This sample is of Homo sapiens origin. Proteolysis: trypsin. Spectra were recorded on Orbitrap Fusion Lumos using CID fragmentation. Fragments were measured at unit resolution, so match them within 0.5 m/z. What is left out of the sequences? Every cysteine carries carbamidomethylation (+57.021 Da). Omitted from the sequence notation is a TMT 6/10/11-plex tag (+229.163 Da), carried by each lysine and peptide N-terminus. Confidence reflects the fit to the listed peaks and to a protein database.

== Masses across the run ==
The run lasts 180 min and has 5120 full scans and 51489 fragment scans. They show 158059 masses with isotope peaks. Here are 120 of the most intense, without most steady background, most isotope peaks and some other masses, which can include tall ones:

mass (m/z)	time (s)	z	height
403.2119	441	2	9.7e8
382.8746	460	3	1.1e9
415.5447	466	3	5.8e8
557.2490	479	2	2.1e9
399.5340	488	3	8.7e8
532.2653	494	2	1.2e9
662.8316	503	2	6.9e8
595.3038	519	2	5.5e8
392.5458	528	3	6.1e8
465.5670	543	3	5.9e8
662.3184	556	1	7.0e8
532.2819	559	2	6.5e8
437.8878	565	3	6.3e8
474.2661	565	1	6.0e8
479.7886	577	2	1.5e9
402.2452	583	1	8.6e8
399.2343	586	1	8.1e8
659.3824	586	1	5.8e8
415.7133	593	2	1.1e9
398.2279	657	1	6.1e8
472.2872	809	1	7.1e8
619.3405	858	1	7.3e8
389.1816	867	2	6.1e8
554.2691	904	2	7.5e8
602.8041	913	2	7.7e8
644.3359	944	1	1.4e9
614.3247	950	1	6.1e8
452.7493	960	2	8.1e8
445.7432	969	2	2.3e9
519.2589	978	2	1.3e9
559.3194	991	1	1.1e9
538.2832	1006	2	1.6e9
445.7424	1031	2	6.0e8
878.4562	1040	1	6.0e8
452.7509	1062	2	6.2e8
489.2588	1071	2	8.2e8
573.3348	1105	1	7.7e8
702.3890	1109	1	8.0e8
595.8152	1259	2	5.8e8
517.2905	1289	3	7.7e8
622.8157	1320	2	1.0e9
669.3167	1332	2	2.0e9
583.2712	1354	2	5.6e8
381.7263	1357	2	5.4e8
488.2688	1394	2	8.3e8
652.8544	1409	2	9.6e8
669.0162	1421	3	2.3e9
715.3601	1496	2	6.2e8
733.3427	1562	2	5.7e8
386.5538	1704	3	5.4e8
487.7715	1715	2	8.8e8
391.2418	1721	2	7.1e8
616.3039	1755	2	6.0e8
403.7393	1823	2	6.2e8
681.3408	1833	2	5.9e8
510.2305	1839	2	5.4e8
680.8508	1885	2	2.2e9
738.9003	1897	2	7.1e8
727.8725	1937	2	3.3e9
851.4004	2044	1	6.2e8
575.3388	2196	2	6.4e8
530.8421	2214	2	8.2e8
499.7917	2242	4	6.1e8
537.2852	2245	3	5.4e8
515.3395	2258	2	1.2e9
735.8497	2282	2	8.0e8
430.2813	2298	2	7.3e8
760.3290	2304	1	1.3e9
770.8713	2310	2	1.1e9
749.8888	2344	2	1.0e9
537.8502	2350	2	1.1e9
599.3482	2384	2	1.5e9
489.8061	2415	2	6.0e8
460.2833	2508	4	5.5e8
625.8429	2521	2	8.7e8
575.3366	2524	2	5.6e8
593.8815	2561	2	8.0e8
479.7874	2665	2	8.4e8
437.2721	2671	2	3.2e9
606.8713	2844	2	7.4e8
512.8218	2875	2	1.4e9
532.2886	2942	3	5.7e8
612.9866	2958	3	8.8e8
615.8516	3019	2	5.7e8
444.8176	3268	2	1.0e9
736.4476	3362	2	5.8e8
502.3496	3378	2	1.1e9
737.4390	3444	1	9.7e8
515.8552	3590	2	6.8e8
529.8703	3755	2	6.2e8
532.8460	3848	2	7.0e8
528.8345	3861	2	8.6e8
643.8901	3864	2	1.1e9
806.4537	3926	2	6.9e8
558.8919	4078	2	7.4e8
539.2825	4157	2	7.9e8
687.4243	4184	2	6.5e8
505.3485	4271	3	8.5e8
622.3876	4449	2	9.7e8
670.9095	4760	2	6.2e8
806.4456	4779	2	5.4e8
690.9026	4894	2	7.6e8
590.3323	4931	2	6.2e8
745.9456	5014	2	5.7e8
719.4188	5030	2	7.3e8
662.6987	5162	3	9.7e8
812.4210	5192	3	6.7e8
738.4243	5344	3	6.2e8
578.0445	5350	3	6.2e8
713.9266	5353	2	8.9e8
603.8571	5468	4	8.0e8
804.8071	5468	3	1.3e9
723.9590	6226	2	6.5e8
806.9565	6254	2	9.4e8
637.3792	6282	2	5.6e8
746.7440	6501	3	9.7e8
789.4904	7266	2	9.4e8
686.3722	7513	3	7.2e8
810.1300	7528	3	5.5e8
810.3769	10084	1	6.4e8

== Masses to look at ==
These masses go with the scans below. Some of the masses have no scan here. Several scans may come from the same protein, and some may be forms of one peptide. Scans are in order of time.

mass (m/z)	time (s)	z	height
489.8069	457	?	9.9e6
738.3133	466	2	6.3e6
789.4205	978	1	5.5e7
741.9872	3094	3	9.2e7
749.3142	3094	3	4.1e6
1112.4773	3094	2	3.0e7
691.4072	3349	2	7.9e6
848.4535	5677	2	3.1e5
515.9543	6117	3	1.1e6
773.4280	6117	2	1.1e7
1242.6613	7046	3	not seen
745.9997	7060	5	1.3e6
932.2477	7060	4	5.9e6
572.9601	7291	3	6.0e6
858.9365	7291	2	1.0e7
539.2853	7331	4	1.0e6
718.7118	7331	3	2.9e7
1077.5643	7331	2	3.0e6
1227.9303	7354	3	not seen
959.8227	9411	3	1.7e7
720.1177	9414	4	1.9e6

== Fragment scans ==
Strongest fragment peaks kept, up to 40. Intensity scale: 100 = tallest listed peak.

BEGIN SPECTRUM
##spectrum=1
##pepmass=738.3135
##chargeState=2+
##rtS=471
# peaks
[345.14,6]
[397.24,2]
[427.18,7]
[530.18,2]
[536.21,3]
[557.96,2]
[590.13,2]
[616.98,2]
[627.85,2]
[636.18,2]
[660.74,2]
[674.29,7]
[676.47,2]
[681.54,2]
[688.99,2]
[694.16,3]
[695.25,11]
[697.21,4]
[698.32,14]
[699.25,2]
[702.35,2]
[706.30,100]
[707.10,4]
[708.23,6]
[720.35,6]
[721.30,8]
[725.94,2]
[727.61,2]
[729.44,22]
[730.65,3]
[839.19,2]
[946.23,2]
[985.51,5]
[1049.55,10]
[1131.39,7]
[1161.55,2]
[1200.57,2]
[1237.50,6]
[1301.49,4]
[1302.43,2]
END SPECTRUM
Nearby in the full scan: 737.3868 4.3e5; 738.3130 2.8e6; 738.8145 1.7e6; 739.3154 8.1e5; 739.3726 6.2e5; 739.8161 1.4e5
Suggested sequence: DGQPCM[+15.9949]DHDR (98%)
Ions assigned: 345.14 is b1 | 427.18 is y3 | 729.44 is precursor-H2O(2+) | 1049.55 is b7 | 1131.39 is y9 | 1301.49 is b9 | 1302.43 is b9 13C

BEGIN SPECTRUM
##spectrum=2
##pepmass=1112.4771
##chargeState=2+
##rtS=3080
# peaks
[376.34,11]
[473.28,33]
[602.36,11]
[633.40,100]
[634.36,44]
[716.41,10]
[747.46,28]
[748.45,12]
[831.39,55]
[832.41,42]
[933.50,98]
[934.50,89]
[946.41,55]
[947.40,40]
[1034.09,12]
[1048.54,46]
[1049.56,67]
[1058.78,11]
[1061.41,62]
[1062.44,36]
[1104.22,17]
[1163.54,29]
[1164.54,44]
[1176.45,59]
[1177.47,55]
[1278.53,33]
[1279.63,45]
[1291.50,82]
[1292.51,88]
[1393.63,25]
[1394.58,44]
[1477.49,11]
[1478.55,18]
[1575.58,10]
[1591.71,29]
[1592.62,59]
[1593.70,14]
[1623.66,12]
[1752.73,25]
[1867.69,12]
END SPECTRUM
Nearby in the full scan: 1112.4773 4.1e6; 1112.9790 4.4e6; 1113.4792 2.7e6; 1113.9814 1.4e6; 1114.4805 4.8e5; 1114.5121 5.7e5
Suggested sequence: QDENDDDDDWNPCK (99%)
Ions assigned: 376.34 is y1 | 473.28 is b2 | 602.36 is b3 | 633.40 is y3 | 634.36 is y3 13C | 716.41 is b4 | 747.46 is y4 | 748.45 is y4 13C | 831.39 is b5 | 933.50 is y5 | 946.41 is b6 | 947.40 is b6 13C | 1048.54 is y6 | 1061.41 is b7 | 1062.44 is b7 13C | 1163.54 is y7 | 1176.45 is b8 | 1177.47 is b8 13C | 1278.53 is y8 | 1291.50 is b9 | 1393.63 is y9 | 1477.49 is b10 | 1591.71 is b11

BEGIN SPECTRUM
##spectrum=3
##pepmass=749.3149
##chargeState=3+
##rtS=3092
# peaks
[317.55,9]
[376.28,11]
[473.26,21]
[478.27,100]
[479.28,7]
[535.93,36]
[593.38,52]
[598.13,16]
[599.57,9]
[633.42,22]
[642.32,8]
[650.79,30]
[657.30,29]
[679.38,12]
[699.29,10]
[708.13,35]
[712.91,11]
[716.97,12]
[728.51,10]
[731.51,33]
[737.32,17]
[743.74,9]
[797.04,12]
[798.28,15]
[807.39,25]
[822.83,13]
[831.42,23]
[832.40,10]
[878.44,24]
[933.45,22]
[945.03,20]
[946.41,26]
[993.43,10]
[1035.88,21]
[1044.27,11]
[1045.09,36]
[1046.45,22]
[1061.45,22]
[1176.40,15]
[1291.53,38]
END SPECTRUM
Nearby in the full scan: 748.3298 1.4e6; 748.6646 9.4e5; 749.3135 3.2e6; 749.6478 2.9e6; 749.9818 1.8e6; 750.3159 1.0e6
Relative to scan 2, this peptide measures about 21.98 Da heavier. Shared peaks include scan 2's b2, b5, b6, b7, b8, y1, y3 and y5.
Suggested sequence: QDENDDDDDWNPCK and a sodium ion in place of a proton (+21.982 Da), position not fixed by the fragments (90%)
Ions assigned: 376.28 is y1 | 473.26 is b2 | 535.93 is y6(2+) | 593.38 is y7(2+) | 633.42 is y3 | 650.79 is y8(2+) | 657.30 is b9(2+) | 699.29 is b4-NH3 or y9-H2O(2+) | 708.13 is y9(2+) | 798.28 is b11-H2O(2+) | 807.39 is b11(2+) | 822.83 is y11(2+) | 831.42 is b5 | 832.40 is b5 13C | 878.44 is y12-H2O(2+) | 933.45 is y5 | 945.03 is y13(2+) | 946.41 is b6 | 1061.45 is b7 | 1176.40 is b8

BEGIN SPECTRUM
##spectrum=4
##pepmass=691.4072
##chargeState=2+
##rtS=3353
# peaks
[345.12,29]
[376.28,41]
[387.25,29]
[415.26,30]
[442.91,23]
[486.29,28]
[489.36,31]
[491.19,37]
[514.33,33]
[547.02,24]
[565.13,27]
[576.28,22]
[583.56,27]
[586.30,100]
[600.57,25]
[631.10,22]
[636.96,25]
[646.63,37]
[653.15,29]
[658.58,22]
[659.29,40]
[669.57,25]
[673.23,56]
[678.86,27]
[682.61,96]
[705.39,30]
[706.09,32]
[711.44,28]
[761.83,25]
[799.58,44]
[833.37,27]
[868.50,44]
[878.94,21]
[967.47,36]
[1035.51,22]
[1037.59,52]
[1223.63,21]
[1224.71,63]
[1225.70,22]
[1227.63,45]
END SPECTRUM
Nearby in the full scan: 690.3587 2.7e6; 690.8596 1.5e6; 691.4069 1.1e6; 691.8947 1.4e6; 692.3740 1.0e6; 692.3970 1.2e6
Suggested sequence: GQVYSELK (98%)
Ions assigned: 376.28 is y1 | 387.25 is a2 | 415.26 is b2 | 486.29 is a3 | 489.36 is y2 | 514.33 is b3 | 682.61 is precursor-H2O(2+) | 705.39 is y4 | 868.50 is y5 | 967.47 is y6

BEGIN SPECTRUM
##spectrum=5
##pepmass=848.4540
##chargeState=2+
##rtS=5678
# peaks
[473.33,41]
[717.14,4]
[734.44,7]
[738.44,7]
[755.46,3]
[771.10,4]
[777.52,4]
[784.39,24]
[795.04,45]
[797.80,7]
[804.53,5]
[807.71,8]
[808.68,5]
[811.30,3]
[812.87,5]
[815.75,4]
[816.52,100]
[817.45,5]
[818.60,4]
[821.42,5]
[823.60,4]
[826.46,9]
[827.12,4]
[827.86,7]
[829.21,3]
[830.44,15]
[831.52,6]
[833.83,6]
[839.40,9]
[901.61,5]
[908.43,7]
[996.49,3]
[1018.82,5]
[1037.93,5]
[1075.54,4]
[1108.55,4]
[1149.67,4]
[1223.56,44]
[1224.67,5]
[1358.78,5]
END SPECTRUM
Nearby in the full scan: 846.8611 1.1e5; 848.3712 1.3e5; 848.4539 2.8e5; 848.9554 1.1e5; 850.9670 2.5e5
Suggested sequence: DMATFLAEDPK (99%)
Ions assigned: 473.33 is y2 | 839.40 is precursor-H2O(2+) | 901.61 is y6 | 908.43 is b6 | 1108.55 is b8 | 1149.67 is y8 | 1223.56 is b9 | 1224.67 is b9 13C

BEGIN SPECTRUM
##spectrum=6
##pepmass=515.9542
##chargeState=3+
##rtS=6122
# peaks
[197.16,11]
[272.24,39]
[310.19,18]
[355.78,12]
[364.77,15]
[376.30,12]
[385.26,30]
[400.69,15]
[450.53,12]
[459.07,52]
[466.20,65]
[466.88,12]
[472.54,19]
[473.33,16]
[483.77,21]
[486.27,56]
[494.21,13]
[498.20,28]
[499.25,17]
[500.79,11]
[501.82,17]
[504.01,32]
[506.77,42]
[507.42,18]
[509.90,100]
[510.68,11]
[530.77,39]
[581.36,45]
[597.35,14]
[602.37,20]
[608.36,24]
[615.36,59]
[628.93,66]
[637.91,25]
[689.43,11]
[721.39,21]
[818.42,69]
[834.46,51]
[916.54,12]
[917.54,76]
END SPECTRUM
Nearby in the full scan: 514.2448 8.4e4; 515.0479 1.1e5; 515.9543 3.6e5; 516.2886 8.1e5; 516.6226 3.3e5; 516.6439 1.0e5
Suggested sequence: QLMSELETLPR (99%)
Ions assigned: 272.24 is y2 | 355.78 is y6-H2O(2+) | 364.77 is y6(2+) | 385.26 is y3 | 400.69 is b5-H2O(2+) | 466.20 is b6(2+) | 486.27 is y4 | 509.90 is precursor-H2O(3+) | 530.77 is b7(2+) | 581.36 is b8(2+) | 597.35 is y5-H2O | 602.37 is b3 | 615.36 is y5 | 628.93 is b9-H2O(2+) | 637.91 is b9(2+) | 689.43 is b4 | 818.42 is b5

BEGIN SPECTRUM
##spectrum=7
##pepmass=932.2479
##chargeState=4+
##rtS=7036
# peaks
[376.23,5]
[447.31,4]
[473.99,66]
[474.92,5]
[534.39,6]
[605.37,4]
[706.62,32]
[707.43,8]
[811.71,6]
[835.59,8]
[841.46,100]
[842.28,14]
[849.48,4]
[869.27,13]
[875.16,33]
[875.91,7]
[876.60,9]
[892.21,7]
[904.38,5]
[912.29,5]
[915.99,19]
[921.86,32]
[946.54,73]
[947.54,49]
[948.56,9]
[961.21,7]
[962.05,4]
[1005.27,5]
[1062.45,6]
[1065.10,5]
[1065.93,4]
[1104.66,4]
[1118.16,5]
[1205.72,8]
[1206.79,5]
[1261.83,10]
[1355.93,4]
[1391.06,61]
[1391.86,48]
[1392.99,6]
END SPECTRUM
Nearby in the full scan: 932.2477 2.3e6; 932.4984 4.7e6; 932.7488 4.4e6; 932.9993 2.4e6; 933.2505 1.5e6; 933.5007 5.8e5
Suggested sequence: FSGFGSGAGGKPLEGLSN[+0.9840]GNNITSAPPFASAK (60%) or FSGFGSGAGGKPLEGLSNGN[+0.9840]NITSAPPFASAK (10%) or FSGFGSGAGGKPLEGLSNGNN[+0.9840]ITSAPPFASAK (5%)
These differ only in where the modification sits.
Ions assigned under the best match: 376.23 is y1 | 447.31 is y2 | 473.99 is y7(2+) | 534.39 is y3 | 605.37 is y4 | 706.62 is b11(2+) | 811.71 is b13(2+) | 849.48 is y6 | 869.27 is b7 | 875.91 is b14(2+) | 946.54 is y7 | 947.54 is y7 13C | 961.21 is b16(2+) | 1104.66 is y9 | 1205.72 is y10 | 1206.79 is y10 13C | 1391.06 is b25(2+)

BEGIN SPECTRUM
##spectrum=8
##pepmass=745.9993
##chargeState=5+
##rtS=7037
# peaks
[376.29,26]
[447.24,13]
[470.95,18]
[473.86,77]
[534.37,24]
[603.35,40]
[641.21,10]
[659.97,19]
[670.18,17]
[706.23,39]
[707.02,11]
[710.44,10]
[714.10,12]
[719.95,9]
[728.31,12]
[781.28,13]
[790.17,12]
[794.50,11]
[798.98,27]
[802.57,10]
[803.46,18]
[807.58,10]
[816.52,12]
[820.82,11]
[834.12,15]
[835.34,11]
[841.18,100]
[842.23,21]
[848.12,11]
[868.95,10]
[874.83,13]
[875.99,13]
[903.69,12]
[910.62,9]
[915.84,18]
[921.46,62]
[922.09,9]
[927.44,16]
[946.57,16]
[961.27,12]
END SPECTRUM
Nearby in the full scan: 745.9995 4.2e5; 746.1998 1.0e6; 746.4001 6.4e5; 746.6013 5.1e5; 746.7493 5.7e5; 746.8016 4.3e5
Suggested sequence: FSGFGSGAGGKPLEGLSN[+0.9840]GNNITSAPPFASAK (65%) or FSGFGSGAGGKPLEGLSNGNN[+0.9840]ITSAPPFASAK (15%) or FSGFGSGAGGKPLEGLSNGN[+0.9840]NITSAPPFASAK (10%)
These differ only in where the modification sits.
Ions assigned under the best match: 376.29 is y1 | 447.24 is y2 | 473.86 is y7(2+) | 534.37 is y3 | 603.35 is y10(2+) | 659.97 is y11(2+) | 706.23 is b11(2+) | 794.50 is b6-H2O | 802.57 is y14(2+) or b13-H2O(2+) | 903.69 is y16(2+) | 946.57 is y7 | 961.27 is b16(2+)

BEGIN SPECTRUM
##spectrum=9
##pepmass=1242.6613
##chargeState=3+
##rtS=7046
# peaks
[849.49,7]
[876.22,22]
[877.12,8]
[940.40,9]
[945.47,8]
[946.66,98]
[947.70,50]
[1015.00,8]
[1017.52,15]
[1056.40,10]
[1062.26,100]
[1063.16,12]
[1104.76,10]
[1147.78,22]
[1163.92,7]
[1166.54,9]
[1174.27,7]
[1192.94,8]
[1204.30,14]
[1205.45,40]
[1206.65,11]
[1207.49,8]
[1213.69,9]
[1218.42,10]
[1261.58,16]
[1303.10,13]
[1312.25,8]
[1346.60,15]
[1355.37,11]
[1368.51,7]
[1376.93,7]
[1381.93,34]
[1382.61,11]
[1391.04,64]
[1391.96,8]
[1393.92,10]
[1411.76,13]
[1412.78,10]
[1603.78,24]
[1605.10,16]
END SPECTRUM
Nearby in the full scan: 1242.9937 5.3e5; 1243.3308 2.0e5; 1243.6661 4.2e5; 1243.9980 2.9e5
Suggested sequence: FSGFGSGAGGKPLEGLSN[+0.9840]GNNITSAPPFASAK (75%)
Ions assigned: 849.49 is y6 | 876.22 is b14(2+) | 940.40 is b8 | 946.66 is y7 | 947.70 is y7 13C | 1017.52 is y8 | 1062.26 is b18(2+) | 1104.76 is y9 | 1147.78 is b20(2+) | 1205.45 is y10 | 1261.58 is b22(2+) | 1355.37 is b24(2+) | 1381.93 is b25-H2O(2+) | 1391.04 is b25(2+) | 1393.92 is y24(2+) | 1411.76 is b11 | 1412.78 is b11 13C | 1603.78 is y14

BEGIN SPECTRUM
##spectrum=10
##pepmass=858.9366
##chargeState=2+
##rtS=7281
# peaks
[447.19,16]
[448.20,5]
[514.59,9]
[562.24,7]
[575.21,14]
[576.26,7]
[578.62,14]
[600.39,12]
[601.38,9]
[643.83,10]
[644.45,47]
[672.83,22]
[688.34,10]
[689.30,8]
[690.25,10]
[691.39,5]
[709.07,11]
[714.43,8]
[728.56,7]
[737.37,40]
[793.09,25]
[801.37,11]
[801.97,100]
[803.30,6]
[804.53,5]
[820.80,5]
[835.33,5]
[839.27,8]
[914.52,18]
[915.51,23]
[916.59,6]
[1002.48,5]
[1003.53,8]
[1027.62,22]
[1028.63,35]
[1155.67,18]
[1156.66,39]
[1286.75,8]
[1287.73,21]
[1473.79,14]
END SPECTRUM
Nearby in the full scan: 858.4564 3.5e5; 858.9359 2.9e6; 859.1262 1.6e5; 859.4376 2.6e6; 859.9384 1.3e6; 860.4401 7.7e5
Suggested sequence: DAAINSLLQMGEEP (99%)
Ions assigned: 562.24 is y5 | 600.39 is b4 | 690.25 is y6 | 691.39 is y6 13C | 714.43 is b5 | 801.37 is b6 | 803.30 is y7 | 914.52 is b7 | 1003.53 is y9 | 1027.62 is b8 | 1155.67 is b9 | 1286.75 is b10

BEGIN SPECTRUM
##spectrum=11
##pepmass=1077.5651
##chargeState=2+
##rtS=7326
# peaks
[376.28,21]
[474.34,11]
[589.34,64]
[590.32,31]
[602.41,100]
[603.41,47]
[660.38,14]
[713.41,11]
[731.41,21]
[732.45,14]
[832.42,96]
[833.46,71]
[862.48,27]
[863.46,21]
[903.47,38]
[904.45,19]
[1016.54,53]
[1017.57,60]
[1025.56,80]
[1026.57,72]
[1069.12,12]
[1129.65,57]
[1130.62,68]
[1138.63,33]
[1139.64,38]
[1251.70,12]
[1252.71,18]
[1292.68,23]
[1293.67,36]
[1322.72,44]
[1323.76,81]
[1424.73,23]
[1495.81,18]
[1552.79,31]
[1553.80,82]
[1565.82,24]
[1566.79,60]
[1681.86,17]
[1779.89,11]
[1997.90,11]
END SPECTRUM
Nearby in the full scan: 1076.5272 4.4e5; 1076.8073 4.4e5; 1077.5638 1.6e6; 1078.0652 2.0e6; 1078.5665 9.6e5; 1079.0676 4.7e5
Suggested sequence: MIDAGDALIYMEPEK (99%)
Ions assigned: 376.28 is y1 | 474.34 is b2 | 589.34 is b3 | 590.32 is b3 13C | 602.41 is y3 | 603.41 is y3 13C | 660.38 is b4 | 713.41 is y4-H2O | 731.41 is y4 | 832.42 is b6 | 862.48 is y5 | 903.47 is b7 | 904.45 is b7 13C | 1016.54 is b8 | 1025.56 is y6 | 1129.65 is b9 | 1138.63 is y7 | 1251.70 is y8 | 1292.68 is b10 | 1322.72 is y9 | 1552.79 is b12 | 1565.82 is y12

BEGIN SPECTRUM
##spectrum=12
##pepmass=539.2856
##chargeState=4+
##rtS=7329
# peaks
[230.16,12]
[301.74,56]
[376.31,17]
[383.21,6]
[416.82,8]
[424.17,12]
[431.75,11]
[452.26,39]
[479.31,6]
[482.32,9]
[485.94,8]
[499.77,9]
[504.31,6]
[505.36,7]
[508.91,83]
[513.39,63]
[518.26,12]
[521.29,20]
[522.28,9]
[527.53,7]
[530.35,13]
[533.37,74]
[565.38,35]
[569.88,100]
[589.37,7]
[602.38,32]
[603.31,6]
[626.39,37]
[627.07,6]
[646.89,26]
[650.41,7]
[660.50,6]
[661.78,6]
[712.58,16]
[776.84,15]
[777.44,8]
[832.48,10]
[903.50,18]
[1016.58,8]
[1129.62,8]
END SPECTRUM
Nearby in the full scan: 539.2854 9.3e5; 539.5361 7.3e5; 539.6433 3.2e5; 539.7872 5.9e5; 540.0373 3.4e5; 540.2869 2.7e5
Same neutral mass as scan 11, at another charge and at about the same time. Shared peaks include that scan's b3, b4, b6, b7, b8, b9, y1 and y3.
Suggested sequence: MIDAGDALIYMEPEK (99%)
Ions assigned: 301.74 is y3(2+) | 376.31 is y1 | 416.82 is b6(2+) | 431.75 is y5(2+) | 452.26 is b7(2+) | 499.77 is b8-H2O(2+) | 505.36 is y2 | 508.91 is b8(2+) | 513.39 is y6(2+) | 565.38 is b9(2+) | 569.88 is y7(2+) | 589.37 is b3 | 602.38 is y3 | 603.31 is y3 13C | 626.39 is y8(2+) | 646.89 is b10(2+) | 660.50 is b4 | 661.78 is y9(2+) | 712.58 is b11(2+) | 776.84 is b12(2+) | 832.48 is b6 | 903.50 is b7 | 1016.58 is b8 | 1129.62 is b9

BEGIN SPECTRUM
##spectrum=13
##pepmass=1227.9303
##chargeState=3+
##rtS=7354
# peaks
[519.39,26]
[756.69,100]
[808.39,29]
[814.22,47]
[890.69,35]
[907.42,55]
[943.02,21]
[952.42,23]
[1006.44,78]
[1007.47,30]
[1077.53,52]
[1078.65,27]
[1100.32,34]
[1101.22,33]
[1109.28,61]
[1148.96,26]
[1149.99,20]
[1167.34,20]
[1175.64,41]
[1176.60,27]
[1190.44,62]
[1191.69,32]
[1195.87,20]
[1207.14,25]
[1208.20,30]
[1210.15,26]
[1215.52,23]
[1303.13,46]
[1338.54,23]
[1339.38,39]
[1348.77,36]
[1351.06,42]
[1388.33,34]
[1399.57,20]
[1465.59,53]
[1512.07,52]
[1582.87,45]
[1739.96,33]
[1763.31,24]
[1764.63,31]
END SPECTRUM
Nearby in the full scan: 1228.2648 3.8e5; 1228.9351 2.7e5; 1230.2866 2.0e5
Suggested sequence: SSDECVVALCDQWYLDYGEENWKK (99%)
Ions assigned: 519.39 is b3 | 756.69 is y8(2+) | 808.39 is b5 | 814.22 is y9(2+) | 890.69 is b13(2+) | 907.42 is b6 | 1006.44 is b7 | 1007.47 is b7 13C | 1077.53 is b8 | 1078.65 is b8 13C | 1109.28 is y13(2+) | 1195.87 is b18(2+) | 1303.13 is y16(2+) | 1338.54 is y17(2+) | 1348.77 is y7 | 1388.33 is y18(2+) | 1465.59 is b11 | 1739.96 is y10

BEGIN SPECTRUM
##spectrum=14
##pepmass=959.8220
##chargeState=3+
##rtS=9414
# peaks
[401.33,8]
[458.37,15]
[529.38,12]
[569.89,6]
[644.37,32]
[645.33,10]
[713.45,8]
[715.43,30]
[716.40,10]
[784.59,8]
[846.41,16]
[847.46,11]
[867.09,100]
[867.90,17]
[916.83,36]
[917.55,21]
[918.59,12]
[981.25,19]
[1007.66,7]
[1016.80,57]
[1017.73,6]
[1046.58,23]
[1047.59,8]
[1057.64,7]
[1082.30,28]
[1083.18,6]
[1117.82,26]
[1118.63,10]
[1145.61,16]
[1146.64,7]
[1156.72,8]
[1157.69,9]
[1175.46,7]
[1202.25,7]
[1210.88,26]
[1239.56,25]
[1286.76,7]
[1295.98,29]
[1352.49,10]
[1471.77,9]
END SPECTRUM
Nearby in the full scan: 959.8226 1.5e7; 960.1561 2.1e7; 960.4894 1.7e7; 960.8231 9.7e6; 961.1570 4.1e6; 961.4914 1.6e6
Suggested sequence: LALADAGDTVEDANFVEAMADAGILR (99%)
Ions assigned: 401.33 is y3 | 458.37 is y4 | 529.38 is y5 | 644.37 is y6 | 645.33 is y6 13C | 713.45 is b5 | 715.43 is y7 | 716.40 is y7 13C | 784.59 is b6 | 846.41 is y8 | 847.46 is y8 13C | 867.09 is b15(2+) | 916.83 is b16(2+) | 917.55 is y9 | 918.59 is y9 13C | 981.25 is b17(2+) | 1007.66 is b18-H2O(2+) | 1016.80 is b18(2+) | 1046.58 is y10 | 1057.64 is b9 | 1082.30 is b19(2+) | 1117.82 is b20(2+) | 1145.61 is y11 | 1146.64 is y11 13C | 1156.72 is b10 | 1210.88 is b22(2+) | 1239.56 is b23(2+) | 1286.76 is b24-H2O(2+) | 1295.98 is b24(2+) | 1352.49 is b25(2+) | 1471.77 is b13

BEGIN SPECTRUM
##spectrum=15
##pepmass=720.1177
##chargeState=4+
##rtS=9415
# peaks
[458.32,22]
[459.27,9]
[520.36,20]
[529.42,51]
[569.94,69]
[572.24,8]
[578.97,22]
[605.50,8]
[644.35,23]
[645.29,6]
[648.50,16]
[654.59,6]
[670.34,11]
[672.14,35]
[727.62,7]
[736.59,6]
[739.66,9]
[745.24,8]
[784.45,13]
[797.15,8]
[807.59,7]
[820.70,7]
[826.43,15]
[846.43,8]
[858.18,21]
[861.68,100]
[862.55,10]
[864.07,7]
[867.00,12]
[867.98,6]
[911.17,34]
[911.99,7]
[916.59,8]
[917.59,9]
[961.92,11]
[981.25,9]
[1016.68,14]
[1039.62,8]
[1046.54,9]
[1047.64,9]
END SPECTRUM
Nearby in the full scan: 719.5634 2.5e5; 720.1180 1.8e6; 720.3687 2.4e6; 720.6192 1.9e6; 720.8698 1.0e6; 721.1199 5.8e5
The same neutral mass as scan 14, in a different charge state and at about the same time. The peaks in common include scan 14's b17(2+), b18(2+), y4, y5, y6, y8, y9 and y10.
Suggested sequence: LALADAGDTVEDANFVEAMADAGILR (90%)
Ions assigned: 458.32 is y4 | 459.27 is y4 13C | 529.42 is y5 | 644.35 is y6 | 645.29 is y6 13C | 727.62 is b13-H2O(2+) | 736.59 is b13(2+) | 739.66 is y14(2+) | 784.45 is b6 | 797.15 is y15(2+) | 846.43 is y8 | 858.18 is b15-H2O(2+) | 861.68 is y16(2+) | 867.00 is b15(2+) | 911.17 is y17(2+) | 916.59 is b16(2+) | 917.59 is y9 | 961.92 is y18(2+) | 981.25 is b17(2+) | 1016.68 is b18(2+) | 1046.54 is y10

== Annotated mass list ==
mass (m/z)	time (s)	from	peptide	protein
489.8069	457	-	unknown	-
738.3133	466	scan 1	DGQPCM[+15.9949]DHDR	LARS1
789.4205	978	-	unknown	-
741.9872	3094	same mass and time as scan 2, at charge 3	QDENDDDDDWNPCK	KPNB1
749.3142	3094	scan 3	QDENDDDDDWNPCK, carrying a sodium ion in place of a proton (+21.982 Da) at an undetermined site	KPNB1
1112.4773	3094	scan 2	QDENDDDDDWNPCK	KPNB1
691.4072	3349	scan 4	GQVYSELK	APOBEC3G
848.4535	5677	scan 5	DMATFLAEDPK	APOBEC3G
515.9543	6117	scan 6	QLMSELETLPR	CCDC22
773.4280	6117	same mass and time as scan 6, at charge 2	QLMSELETLPR	CCDC22
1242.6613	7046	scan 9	FSGFGSGAGGKPLEGLSN[+0.9840]GNNITSAPPFASAK (uncertain)	NUP50, if the peptide is right
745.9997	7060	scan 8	FSGFGSGAGGKPLEGLSN[+0.9840]GNNITSAPPFASAK (site uncertain)	NUP50
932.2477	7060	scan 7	FSGFGSGAGGKPLEGLSN[+0.9840]GNNITSAPPFASAK (uncertain)	NUP50, if the peptide is right
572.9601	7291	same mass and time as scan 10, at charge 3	DAAINSLLQMGEEP	TOLLIP
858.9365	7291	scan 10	DAAINSLLQMGEEP	TOLLIP
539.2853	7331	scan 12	MIDAGDALIYMEPEK	LARS1
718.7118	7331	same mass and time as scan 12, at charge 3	MIDAGDALIYMEPEK	LARS1
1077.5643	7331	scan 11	MIDAGDALIYMEPEK	LARS1
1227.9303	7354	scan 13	SSDECVVALCDQWYLDYGEENWKK	LARS1
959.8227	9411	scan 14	LALADAGDTVEDANFVEAMADAGILR	LARS1
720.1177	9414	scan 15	LALADAGDTVEDANFVEAMADAGILR	LARS1

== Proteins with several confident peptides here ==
- Scans 1, 11, 12, 13, 14 and 15: 4 peptides of Leucine--tRNA ligase, cytoplasmic (LARS1, Q9P2J5). These scans cover residues 244-253, 498-512, 518-541 and 741-766 of its 1176 residues.
- Scans 4 and 5: 2 peptides of DNA dC->dU-editing enzyme APOBEC-3G (APOBEC3G, Q9HC16). These scans cover residues 56-63 and 103-113 of its 384 residues.